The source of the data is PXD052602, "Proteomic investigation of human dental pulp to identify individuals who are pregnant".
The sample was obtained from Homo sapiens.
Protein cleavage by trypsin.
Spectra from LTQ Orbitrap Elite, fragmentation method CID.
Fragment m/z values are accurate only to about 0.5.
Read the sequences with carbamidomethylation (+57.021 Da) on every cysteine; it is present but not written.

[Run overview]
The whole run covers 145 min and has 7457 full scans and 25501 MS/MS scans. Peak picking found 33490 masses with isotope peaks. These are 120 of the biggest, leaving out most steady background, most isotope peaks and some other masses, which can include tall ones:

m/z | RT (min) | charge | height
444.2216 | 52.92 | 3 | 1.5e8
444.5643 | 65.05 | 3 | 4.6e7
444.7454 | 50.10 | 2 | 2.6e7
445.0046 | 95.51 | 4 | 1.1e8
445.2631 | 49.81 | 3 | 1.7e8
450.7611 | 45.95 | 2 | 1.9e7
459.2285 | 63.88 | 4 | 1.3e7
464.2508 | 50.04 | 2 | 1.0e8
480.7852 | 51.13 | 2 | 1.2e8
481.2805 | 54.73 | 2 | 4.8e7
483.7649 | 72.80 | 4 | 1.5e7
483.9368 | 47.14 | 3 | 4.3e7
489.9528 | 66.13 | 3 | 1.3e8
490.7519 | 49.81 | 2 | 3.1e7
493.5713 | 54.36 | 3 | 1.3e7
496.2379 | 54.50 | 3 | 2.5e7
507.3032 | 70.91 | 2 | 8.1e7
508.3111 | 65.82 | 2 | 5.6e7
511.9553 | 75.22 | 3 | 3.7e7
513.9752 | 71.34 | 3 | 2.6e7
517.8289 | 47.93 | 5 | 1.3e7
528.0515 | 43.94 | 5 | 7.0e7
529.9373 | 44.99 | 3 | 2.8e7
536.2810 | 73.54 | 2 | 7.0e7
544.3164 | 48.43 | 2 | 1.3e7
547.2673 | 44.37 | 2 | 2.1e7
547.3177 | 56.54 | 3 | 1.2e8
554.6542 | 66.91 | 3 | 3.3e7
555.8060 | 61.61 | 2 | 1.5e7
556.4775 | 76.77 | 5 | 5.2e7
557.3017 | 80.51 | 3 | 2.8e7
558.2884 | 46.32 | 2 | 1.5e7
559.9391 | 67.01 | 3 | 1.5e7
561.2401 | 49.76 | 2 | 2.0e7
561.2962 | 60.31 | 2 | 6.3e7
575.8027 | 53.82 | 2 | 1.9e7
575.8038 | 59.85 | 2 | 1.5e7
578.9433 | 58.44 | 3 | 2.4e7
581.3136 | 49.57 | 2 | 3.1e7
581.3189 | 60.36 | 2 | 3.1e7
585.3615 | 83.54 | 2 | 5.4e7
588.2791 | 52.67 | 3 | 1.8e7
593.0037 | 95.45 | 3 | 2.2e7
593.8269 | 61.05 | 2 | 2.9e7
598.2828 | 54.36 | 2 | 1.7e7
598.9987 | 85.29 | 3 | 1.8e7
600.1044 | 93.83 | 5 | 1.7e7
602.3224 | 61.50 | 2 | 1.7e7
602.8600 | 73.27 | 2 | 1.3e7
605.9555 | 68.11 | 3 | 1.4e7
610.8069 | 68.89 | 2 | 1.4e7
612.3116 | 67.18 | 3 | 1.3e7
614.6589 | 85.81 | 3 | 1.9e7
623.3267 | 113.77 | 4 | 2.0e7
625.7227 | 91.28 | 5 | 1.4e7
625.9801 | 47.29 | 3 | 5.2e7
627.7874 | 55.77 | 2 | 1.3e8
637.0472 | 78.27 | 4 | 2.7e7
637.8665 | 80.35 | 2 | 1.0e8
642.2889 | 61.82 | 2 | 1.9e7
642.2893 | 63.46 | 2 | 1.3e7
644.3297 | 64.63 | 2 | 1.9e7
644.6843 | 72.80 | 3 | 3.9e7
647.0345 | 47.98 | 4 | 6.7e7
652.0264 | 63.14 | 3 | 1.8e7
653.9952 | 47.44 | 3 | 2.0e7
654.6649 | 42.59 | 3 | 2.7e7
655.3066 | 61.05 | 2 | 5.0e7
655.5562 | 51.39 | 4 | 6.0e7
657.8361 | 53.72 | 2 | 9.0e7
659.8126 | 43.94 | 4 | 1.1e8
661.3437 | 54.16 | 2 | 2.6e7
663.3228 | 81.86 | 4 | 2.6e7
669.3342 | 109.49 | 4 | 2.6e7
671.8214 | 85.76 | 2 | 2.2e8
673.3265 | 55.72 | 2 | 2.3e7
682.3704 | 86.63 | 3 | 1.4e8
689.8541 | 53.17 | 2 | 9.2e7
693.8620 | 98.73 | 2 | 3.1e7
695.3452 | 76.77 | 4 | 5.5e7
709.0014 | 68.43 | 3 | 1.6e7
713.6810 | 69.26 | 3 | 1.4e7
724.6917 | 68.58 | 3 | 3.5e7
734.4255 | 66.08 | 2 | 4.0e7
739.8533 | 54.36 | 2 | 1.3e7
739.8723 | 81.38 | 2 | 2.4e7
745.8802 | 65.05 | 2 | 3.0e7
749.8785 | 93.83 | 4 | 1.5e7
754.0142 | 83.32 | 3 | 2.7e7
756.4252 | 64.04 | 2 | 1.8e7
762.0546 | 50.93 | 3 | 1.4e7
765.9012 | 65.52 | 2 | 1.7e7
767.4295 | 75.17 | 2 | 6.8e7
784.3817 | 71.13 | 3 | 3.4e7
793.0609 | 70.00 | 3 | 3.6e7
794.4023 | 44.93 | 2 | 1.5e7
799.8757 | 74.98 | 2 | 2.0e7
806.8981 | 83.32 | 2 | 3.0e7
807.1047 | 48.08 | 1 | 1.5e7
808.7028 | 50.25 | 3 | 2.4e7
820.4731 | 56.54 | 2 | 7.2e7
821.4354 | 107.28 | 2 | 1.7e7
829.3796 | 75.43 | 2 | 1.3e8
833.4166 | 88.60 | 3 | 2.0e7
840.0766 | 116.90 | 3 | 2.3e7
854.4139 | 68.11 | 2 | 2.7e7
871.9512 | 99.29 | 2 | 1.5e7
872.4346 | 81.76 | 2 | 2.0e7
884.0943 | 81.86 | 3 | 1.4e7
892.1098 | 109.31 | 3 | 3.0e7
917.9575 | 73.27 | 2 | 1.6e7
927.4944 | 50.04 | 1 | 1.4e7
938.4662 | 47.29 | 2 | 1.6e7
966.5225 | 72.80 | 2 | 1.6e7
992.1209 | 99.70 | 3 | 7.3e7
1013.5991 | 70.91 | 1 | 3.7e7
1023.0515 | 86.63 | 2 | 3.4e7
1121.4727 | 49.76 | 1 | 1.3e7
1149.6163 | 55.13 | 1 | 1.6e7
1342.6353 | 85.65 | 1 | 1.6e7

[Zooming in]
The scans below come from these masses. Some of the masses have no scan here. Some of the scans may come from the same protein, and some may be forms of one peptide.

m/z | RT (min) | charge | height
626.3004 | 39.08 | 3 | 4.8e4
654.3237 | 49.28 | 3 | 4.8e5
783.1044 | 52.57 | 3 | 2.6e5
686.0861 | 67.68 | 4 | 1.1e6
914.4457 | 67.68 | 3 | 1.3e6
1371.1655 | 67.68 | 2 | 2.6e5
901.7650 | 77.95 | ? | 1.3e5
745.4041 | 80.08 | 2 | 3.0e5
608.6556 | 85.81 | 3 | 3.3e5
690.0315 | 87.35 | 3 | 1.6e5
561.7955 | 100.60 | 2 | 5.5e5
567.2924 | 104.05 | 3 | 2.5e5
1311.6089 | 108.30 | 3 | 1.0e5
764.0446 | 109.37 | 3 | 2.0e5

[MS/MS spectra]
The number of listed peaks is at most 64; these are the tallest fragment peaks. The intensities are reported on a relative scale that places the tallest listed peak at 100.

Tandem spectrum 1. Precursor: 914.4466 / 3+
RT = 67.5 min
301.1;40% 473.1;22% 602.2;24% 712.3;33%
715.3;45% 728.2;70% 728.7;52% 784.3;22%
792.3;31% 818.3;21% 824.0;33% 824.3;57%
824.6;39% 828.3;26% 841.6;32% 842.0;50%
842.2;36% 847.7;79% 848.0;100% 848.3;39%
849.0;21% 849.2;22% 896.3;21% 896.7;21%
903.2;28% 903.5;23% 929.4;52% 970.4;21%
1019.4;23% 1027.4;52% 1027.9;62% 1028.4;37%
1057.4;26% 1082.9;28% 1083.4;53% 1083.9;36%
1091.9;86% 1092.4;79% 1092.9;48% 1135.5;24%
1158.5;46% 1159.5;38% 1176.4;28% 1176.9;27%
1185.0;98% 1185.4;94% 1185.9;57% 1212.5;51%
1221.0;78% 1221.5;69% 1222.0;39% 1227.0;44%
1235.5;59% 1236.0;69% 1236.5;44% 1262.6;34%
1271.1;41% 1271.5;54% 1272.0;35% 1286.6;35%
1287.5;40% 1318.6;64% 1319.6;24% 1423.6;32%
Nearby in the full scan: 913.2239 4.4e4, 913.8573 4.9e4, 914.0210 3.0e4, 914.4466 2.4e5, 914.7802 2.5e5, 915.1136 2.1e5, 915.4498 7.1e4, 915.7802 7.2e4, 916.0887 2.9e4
Candidate peptides:
  SLATWENENKIHCTQTLLEGDGPK (0.99)
Source protein: Cellular retinoic acid-binding protein 1 (CRABP1, P29762)
Labelled peaks: 301.1 [y3]; 473.1 [y5]; 602.2 [y6]; 715.3 [y7]; 828.3 [y8]; 929.4 [y9]; 1057.4 [y10]; 1158.5 [y11]; 1318.6 [y12]; 728.2 [y13²⁺]; 970.4 [y17²⁺]; 1027.9 [y18²⁺]; 1091.9 [y19²⁺]; 1185.0 [y20²⁺]; 1236.0 [y21²⁺]; 824.3 [y21³⁺]; 1271.5 [y22²⁺]; 848.0 [y22³⁺]; 1286.6 [b11]; 1423.6 [b12]; 712.3 [b12²⁺]; 792.3 [b13²⁺]; 1135.5 [b19²⁺]; 1221.0 [b21²⁺]; 1082.9 [y19-H2O²⁺]; 903.2 [a8]; 1176.4 [y20-H2O²⁺ or y20-NH3²⁺]; 1159.5 [y11 13C]; 1319.6 [y12 13C]

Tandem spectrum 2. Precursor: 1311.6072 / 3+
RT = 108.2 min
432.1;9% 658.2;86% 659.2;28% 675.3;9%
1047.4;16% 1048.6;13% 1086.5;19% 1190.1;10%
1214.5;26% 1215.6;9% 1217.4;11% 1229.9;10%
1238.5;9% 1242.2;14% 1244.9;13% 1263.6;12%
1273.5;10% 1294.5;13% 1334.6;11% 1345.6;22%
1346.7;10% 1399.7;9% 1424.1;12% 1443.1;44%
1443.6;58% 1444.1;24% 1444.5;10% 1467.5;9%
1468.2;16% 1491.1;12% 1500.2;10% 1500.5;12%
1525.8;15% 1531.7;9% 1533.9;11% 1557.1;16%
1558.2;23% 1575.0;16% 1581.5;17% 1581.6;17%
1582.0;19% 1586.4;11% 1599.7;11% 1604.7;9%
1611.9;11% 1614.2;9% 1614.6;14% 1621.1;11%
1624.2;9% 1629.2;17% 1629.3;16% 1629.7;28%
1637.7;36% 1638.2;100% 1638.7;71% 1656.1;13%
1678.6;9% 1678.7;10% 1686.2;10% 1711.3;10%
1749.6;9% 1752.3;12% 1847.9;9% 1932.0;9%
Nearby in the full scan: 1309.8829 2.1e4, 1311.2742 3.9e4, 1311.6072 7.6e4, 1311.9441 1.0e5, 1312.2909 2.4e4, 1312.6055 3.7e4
Candidate peptides:
  AFEETQ[Deamidated]IDIPGGGSHGGSTMSLWEVMQSDLIPEEQR (0.45)
  AFEETQIDIPGGGSHGGSTMSLWEVMQSDLIPEEQR at M+1 (0.05)
The extra dalton could be deamidation or an isotope peak.
Source protein: Plectin (PLEC, Q15149), if the peptide is right
Labelled peaks for the first candidate: 432.1 [y3]; 658.2 [y5]; 1086.5 [y9]; 1214.5 [y10]; 1345.6 [y11]; 1443.6 [y27²⁺]; 1500.2 [y28²⁺]; 1557.1 [y29²⁺]; 1614.2 [y30²⁺]; 1678.6 [y31²⁺]; 1244.9 [b24²⁺]; 1294.5 [b25²⁺]; 1424.1 [b27²⁺]; 1467.5 [b28²⁺]; 1582.0 [b30²⁺]; 1638.2 [b31²⁺]; 1604.7 [y30-H2O²⁺]; 1629.2 [b31-H2O²⁺]; 659.2 [y5 13C]; 1215.6 [y10 13C]; 1346.7 [y11 13C]

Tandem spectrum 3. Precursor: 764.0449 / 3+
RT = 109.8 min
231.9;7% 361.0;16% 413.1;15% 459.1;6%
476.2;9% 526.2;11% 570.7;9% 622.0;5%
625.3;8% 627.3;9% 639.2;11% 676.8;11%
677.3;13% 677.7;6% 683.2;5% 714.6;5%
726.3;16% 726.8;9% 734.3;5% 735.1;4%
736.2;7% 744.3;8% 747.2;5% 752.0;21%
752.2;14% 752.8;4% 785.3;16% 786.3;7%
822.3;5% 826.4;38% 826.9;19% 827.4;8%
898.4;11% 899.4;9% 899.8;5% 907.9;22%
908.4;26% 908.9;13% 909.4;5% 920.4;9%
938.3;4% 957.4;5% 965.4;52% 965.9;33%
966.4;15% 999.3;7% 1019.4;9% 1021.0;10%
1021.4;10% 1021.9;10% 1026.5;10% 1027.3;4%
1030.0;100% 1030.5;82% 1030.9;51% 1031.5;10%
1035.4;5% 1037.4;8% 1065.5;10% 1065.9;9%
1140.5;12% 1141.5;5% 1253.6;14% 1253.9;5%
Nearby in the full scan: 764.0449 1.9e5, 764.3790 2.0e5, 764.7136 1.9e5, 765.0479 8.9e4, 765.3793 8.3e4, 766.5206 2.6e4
Candidate peptides:
  SPFETDM[Oxidation]LTLTRYVMEKGR (0.60)
  SPFETDMLTLTRYVM[Oxidation]EKGR (0.25)
  SP[Oxidation]FETDMLTLTRYVMEKGR (0.05)
Localization is not certain.
Source protein: Fructose-1,6-bisphosphatase isozyme 2 (FBP2, O00757)
Labelled peaks for the first candidate: 570.7 [y9²⁺]; 734.3 [y12²⁺]; 677.3 [b6]; 965.9 [b16²⁺]; 1030.0 [b17²⁺]; 826.9 [b14-H2O²⁺]; 1021.0 [b17-H2O²⁺]; 627.3 [y10²⁺ or b11²⁺]

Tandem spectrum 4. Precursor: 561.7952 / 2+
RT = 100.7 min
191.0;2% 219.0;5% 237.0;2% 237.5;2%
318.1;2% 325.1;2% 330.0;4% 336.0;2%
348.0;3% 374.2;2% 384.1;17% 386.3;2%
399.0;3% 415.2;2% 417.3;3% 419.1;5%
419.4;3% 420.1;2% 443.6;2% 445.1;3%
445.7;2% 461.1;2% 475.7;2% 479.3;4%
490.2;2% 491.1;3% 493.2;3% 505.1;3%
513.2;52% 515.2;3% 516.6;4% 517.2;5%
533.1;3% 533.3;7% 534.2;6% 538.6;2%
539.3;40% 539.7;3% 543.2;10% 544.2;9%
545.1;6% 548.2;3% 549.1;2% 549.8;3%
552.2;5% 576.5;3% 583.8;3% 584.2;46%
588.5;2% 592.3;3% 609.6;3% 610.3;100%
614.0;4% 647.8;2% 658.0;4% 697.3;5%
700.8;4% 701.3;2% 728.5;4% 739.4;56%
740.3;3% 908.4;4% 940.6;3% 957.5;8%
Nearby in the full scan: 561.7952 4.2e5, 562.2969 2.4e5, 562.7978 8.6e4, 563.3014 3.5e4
Candidate peptides: none found

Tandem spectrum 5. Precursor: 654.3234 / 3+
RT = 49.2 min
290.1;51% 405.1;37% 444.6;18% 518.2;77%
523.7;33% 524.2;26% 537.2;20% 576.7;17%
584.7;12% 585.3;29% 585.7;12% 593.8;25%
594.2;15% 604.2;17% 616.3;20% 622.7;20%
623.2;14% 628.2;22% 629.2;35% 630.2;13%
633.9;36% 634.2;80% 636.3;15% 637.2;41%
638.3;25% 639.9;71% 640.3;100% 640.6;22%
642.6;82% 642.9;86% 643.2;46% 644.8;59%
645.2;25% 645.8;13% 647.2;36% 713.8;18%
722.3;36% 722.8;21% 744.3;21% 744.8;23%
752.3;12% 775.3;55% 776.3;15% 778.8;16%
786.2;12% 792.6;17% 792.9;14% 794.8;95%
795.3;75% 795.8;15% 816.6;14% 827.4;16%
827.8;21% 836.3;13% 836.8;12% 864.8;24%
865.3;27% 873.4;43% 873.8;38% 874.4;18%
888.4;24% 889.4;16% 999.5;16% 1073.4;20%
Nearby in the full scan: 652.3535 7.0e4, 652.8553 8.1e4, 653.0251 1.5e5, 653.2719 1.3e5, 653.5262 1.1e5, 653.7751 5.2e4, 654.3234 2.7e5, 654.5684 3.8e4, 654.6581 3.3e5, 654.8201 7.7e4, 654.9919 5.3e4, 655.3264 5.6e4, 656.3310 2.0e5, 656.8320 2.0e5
Candidate peptides:
  ADFPVDEELGLDLGDLSR (0.60)
Source protein: Protein disulfide-isomerase A2 (PDIA2, Q13087), if the peptide is right
Labelled peaks: 775.3 [y7]; 888.4 [y8]; 645.2 [b6]; 1073.4 [b10]; 537.2 [b10²⁺]; 593.8 [b11²⁺]; 642.6 [b12-H2O²⁺]; 776.3 [y7 13C]; 889.4 [y8 13C]

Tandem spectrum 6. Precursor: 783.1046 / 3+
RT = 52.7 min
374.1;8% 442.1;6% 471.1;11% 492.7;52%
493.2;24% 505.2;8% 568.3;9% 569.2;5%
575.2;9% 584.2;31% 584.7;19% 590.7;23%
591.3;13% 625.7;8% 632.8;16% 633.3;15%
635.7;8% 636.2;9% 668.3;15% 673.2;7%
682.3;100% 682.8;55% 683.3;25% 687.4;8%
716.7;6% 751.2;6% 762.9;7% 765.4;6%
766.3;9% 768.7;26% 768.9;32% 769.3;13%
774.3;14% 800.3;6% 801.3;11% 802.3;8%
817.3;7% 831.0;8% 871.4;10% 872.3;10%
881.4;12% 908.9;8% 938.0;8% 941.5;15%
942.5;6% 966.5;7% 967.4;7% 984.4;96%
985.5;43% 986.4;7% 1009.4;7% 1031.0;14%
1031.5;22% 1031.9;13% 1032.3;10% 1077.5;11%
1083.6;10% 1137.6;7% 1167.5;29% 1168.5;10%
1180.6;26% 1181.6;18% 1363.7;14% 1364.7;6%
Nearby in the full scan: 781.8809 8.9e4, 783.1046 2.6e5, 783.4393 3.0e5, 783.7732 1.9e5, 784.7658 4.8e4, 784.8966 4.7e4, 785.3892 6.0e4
Candidate peptides:
  SAKPTKPAASDLPVPAEGVR[Deamidated]NIK (0.35)
Source protein: Caldesmon (CALD1, Q05682), if the peptide is right
Labelled peaks: 374.1 [y3]; 687.4 [y6]; 984.4 [y9]; 492.7 [y9²⁺]; 1083.6 [y10]; 1180.6 [y11]; 590.7 [y11²⁺]; 1031.5 [y20²⁺]; 1167.5 [b12]; 584.2 [b12²⁺]; 632.8 [b13²⁺]; 1363.7 [b14]; 682.3 [b14²⁺]; 766.3 [b16²⁺]; 831.0 [b17²⁺]; 908.9 [b19²⁺]; 966.5 [y9-H2O]; 673.2 [b14-H2O²⁺]; 985.5 [y9 13C]; 1168.5 [b12 13C]; 1181.6 [y11 13C]; 1364.7 [b14 13C]

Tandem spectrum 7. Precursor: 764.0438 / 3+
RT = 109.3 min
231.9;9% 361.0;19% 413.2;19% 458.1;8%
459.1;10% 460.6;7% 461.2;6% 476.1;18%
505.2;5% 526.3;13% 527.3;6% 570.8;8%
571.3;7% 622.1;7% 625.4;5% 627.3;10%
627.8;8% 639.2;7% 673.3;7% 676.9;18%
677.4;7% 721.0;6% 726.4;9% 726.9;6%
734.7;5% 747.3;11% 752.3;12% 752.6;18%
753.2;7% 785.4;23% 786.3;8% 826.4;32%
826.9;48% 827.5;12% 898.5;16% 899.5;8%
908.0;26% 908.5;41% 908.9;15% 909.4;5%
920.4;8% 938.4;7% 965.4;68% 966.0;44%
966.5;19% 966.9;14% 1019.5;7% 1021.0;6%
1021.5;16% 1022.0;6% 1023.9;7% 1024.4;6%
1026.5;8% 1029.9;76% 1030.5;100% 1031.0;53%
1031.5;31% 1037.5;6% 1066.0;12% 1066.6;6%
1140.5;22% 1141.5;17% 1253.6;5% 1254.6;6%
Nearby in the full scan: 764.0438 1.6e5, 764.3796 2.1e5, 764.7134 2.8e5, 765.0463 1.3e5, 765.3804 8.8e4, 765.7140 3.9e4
Candidate peptides:
  SPFETDM[Oxidation]LTLTRYVMEKGR (0.25)
  SPFETDMLTLTRYVM[Oxidation]EKGR (0.15)
  IYTSPTWSAFVTDSSWSARK (0.10)
Source protein: Fructose-1,6-bisphosphatase isozyme 2 (FBP2, O00757), if the peptide is right
Labelled peaks for the first candidate: 231.9 [y2]; 570.8 [y9²⁺]; 461.2 [b4]; 966.0 [b16²⁺]; 1030.5 [b17²⁺]; 826.9 [b14-H2O²⁺]; 1021.0 [b17-H2O²⁺]; 627.3 [y10²⁺ or b11²⁺]

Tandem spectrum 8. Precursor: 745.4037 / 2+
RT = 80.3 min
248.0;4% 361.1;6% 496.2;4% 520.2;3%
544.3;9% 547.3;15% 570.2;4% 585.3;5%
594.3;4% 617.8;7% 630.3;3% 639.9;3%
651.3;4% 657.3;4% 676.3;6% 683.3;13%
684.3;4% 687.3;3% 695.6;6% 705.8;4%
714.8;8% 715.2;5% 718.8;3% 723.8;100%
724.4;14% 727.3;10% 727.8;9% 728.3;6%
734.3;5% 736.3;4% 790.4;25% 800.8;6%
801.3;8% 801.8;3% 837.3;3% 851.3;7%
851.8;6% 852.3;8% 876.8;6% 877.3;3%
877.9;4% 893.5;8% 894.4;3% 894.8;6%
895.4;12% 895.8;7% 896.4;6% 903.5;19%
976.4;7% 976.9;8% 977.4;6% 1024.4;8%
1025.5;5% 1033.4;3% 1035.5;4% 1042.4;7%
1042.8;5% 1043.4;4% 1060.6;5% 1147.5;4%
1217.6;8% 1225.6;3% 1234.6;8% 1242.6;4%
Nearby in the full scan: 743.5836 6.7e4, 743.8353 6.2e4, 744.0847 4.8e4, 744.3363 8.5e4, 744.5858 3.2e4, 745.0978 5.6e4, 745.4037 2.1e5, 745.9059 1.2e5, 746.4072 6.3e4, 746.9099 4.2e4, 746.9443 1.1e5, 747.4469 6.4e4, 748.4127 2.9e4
Candidate peptides:
  VGVSSR[Deamidated]INEWLTK (0.90)
Source protein: Caldesmon (CALD1, Q05682)
Labelled peaks: 248.0 [y2]; 361.1 [y3]; 547.3 [y4]; 676.3 [y5]; 790.4 [y6]; 903.5 [y7]; 1060.6 [y8]; 1147.5 [y9]; 1234.6 [y10]; 1242.6 [b11]; 1217.6 [y10-NH3]; 570.2 [b6-NH3]; 683.3 [b7-NH3]; 1225.6 [b11-NH3]; 684.3 [b7-NH3 13C]

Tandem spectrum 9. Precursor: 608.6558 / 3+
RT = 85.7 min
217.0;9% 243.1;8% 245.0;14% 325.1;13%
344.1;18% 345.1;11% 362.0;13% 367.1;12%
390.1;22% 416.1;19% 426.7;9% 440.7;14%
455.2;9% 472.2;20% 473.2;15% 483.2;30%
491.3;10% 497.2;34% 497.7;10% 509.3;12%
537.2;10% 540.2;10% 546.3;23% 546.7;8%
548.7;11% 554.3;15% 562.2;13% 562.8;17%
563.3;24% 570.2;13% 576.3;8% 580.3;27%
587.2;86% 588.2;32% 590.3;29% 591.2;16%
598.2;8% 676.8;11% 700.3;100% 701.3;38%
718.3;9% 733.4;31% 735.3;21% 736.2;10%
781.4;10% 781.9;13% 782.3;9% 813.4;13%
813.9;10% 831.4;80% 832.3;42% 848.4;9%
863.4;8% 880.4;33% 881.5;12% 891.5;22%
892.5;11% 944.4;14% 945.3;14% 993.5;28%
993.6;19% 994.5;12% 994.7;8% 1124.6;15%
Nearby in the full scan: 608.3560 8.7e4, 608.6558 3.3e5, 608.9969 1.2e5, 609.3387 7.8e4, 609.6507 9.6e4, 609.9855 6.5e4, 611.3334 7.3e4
Candidate peptides:
  EDDFRAPLYKTVEIK (0.99)
Source protein: Palmitoyltransferase ZDHHC5 (ZDHHC5, Q9C0B5)
Labelled peaks: 880.4 [y7]; 993.5 [y8]; 497.2 [y8²⁺]; 733.4 [y12²⁺]; 848.4 [y14²⁺]; 245.0 [b2]; 831.4 [b7]; 416.1 [b7²⁺]; 944.4 [b8]; 554.3 [b9²⁺]; 718.3 [b12²⁺]; 217.0 [a2]; 832.3 [b7 13C]; 881.5 [y7 13C]

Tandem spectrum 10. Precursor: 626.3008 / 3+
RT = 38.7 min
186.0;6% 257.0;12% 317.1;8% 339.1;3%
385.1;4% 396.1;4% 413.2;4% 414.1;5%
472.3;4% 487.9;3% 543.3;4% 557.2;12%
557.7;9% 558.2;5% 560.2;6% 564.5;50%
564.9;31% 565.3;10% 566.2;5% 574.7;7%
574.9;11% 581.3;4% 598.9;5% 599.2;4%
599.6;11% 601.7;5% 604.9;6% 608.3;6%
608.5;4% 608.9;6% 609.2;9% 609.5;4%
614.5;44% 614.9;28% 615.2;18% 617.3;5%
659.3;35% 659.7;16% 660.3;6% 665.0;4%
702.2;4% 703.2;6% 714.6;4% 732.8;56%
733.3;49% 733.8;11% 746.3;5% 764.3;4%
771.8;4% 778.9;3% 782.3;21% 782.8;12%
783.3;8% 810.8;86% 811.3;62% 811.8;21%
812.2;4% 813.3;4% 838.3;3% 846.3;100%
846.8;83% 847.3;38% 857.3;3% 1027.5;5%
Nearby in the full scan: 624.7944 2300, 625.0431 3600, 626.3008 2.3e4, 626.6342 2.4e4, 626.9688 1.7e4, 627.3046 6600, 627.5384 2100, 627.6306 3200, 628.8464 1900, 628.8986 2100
Candidate peptides:
  QEPSMSWWPVSSAEKK (0.60)
Source protein: Integrin alpha-7 (ITGA7, Q13683), if the peptide is right
Labelled peaks: 609.2 [y10²⁺]; 810.8 [y14²⁺]; 846.3 [b7]; 565.3 [b9²⁺]; 614.5 [b10²⁺]

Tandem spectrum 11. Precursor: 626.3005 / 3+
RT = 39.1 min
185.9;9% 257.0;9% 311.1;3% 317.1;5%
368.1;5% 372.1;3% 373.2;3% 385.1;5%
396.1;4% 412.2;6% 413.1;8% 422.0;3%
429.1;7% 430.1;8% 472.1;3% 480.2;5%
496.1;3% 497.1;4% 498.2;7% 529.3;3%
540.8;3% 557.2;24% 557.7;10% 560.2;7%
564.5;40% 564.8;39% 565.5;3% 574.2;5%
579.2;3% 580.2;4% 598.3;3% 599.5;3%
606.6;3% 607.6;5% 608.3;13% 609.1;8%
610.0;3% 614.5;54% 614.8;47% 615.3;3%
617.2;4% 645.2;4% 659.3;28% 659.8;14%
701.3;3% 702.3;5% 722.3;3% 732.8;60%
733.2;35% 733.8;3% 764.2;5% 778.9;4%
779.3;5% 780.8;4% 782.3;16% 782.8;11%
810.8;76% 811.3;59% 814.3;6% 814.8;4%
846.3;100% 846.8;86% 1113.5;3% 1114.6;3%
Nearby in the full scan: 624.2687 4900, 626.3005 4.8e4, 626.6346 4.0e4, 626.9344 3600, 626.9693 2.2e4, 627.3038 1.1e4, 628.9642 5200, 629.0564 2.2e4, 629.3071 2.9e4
Candidate peptides:
  QEPSMSWWPVSSAEKK (0.60)
Source protein: Integrin alpha-7 (ITGA7, Q13683), if the peptide is right
Labelled peaks: 810.8 [y14²⁺]; 846.3 [b7]; 614.5 [b10²⁺]; 257.0 [y2-H2O]

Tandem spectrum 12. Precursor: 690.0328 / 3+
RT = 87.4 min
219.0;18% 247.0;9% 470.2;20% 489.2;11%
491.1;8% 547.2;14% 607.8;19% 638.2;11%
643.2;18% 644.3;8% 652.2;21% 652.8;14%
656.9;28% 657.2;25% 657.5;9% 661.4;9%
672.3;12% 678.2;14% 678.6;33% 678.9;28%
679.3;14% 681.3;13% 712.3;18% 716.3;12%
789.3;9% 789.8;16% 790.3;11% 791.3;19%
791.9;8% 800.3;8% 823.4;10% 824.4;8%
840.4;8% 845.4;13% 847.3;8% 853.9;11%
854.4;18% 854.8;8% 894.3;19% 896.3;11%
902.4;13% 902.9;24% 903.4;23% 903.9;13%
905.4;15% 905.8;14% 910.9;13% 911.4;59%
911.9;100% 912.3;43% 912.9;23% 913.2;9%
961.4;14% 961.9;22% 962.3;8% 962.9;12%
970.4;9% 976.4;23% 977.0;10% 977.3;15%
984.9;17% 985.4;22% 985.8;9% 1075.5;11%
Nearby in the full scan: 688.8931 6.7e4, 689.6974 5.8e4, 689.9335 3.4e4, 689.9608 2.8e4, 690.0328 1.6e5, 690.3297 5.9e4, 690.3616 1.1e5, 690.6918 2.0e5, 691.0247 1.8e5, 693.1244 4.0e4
Candidate peptides:
  SCLKLKVFVRPTNSCMK (0.90)
Source protein: Ephrin-A5 (EFNA5, P52803)
Labelled peaks: 854.4 [y14²⁺]; 911.4 [y15²⁺]; 896.3 [b15²⁺]; 712.3 [b6-H2O]; 489.2 [b4 or b8²⁺]; 1075.5 [b9 or y9-NH3]

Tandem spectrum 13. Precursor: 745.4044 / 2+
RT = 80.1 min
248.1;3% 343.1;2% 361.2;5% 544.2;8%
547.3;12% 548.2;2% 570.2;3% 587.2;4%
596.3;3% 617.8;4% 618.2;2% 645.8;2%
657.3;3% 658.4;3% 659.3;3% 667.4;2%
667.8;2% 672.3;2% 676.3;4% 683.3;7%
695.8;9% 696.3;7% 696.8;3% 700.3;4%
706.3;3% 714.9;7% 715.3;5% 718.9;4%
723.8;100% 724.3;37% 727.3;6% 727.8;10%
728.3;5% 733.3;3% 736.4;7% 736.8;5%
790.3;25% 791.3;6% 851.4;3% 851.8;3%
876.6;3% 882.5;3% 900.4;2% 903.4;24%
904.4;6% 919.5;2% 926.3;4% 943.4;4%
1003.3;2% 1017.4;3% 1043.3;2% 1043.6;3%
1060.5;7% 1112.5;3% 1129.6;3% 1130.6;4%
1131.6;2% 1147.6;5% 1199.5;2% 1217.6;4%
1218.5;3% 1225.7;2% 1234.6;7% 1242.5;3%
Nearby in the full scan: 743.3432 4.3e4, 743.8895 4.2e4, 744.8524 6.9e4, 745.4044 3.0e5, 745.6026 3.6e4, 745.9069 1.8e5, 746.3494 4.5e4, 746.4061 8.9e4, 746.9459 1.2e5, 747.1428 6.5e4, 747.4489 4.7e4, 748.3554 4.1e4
The same precursor as scan 8 and at about the same time. The peaks in common include that scan's y3, y4, y5, y6, y7, y8, y9 and y10.
Candidate peptides:
  VGVSSR[Deamidated]INEWLTK (0.90)
Source protein: Caldesmon (CALD1, Q05682)
Labelled peaks: 248.1 [y2]; 361.2 [y3]; 547.3 [y4]; 676.3 [y5]; 790.3 [y6]; 903.4 [y7]; 1060.5 [y8]; 1147.6 [y9]; 1234.6 [y10]; 617.8 [y10²⁺]; 667.4 [y11²⁺]; 695.8 [y12²⁺]; 343.1 [b4]; 587.2 [b6]; 700.3 [b7]; 943.4 [b9]; 1043.6 [y8-NH3]; 1130.6 [y9-NH3]; 1217.6 [y10-NH3]; 570.2 [b6-NH3]; 683.3 [b7-NH3]; 926.3 [b9-NH3]; 1112.5 [b10-NH3]; 736.4 [prec-H2O²⁺]; 548.2 [y4 13C]; 791.3 [y6 13C]; 904.4 [y7 13C]; 1131.6 [y9-NH3 13C]; 1218.5 [y10-NH3 13C]

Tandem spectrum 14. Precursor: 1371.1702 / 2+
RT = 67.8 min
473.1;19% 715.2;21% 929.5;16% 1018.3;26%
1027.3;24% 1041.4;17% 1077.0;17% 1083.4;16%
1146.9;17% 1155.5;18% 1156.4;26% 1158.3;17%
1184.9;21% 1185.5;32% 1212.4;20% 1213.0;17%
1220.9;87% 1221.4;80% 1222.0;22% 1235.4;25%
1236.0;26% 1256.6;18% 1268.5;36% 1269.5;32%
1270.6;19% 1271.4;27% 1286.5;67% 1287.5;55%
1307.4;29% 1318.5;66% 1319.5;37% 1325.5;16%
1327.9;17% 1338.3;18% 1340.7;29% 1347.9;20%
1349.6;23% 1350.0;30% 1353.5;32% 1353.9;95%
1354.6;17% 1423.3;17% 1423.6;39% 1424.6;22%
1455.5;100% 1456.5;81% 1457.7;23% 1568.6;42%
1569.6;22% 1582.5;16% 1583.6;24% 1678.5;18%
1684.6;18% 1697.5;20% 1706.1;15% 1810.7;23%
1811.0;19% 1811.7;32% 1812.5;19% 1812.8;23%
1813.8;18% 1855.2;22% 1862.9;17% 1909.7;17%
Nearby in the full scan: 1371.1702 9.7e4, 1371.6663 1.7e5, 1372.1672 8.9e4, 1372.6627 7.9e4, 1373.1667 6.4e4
The same neutral mass as scan 1, in a different charge state and at about the same time. Shared peaks include scan 1's b12, b21²⁺, y5, y7, y9, y11, y12 and y21²⁺.
Candidate peptides:
  SLATWENENKIHCTQTLLEGDGPK (0.99)
Source protein: Cellular retinoic acid-binding protein 1 (CRABP1, P29762)
Labelled peaks: 473.1 [y5]; 715.2 [y7]; 929.5 [y9]; 1158.3 [y11]; 1318.5 [y12]; 1455.5 [y13]; 1568.6 [y14]; 1810.7 [y16]; 1185.5 [y20²⁺]; 1236.0 [y21²⁺]; 1286.5 [b11]; 1423.6 [b12]; 1583.6 [b13]; 1684.6 [b14]; 1220.9 [b21²⁺]; 1027.3 [b9-H2O]; 1155.5 [b10-H2O]; 1156.4 [b10-NH3]; 1268.5 [b11-H2O]; 1269.5 [b11-H2O 13C]; 1287.5 [b11 13C]; 1319.5 [y12 13C]; 1424.6 [b12 13C]; 1456.5 [y13 13C]; 1569.6 [y14 13C]

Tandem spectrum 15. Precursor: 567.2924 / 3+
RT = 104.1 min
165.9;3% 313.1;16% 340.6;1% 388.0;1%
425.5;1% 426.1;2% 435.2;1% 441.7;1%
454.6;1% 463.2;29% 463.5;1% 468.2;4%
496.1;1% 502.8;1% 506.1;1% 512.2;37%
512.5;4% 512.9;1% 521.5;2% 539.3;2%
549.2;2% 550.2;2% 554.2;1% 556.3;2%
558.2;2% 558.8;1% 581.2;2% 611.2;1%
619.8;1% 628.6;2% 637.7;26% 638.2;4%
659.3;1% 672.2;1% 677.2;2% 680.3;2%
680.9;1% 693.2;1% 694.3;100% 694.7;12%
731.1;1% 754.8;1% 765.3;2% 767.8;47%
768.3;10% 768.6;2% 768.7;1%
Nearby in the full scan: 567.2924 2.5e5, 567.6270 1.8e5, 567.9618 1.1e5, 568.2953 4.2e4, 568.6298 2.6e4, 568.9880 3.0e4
Candidate peptides:
  AKIIDHSGDPAEGVYK (0.45)
Source protein: Nephrocystin-3 (NPHP3, Q7Z494), if the peptide is right
Labelled peaks: 468.2 [y9²⁺]; 512.2 [y10²⁺]; 694.3 [y13²⁺]; 463.2 [y13³⁺]; 313.1 [b3]; 768.3 [b15-H2O²⁺]

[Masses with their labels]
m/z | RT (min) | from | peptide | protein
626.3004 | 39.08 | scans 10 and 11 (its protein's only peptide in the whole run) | QEPSMSWWPVSSAEKK (uncertain) | ITGA7, if the peptide is right (rests on one peptide)
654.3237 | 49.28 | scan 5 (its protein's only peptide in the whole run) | ADFPVDEELGLDLGDLSR (uncertain) | PDIA2, if the peptide is right (rests on one peptide)
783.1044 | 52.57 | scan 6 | SAKPTKPAASDLPVPAEGVR[Deamidated]NIK (only a guess) | CALD1, if the peptide is right
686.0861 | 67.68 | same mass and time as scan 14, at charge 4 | SLATWENENKIHCTQTLLEGDGPK | CRABP1
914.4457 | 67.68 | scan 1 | SLATWENENKIHCTQTLLEGDGPK | CRABP1
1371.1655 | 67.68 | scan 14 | SLATWENENKIHCTQTLLEGDGPK | CRABP1
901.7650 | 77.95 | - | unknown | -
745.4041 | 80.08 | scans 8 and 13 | VGVSSR[Deamidated]INEWLTK | CALD1
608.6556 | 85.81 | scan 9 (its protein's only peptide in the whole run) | EDDFRAPLYKTVEIK | ZDHHC5 (rests on one peptide)
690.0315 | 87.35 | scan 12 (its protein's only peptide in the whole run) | SCLKLKVFVRPTNSCMK | EFNA5 (rests on one peptide)
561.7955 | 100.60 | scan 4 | unknown | -
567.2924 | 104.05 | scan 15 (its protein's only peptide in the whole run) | AKIIDHSGDPAEGVYK (only a guess) | NPHP3, if the peptide is right (rests on one peptide)
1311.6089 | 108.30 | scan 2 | AFEETQ[Deamidated]IDIPGGGSHGGSTMSLWEVMQSDLIPEEQR (only a guess) | PLEC, if the peptide is right
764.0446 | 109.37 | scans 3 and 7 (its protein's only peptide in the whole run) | SPFETDM[Oxidation]LTLTRYVMEKGR (site uncertain) | FBP2 (rests on one peptide)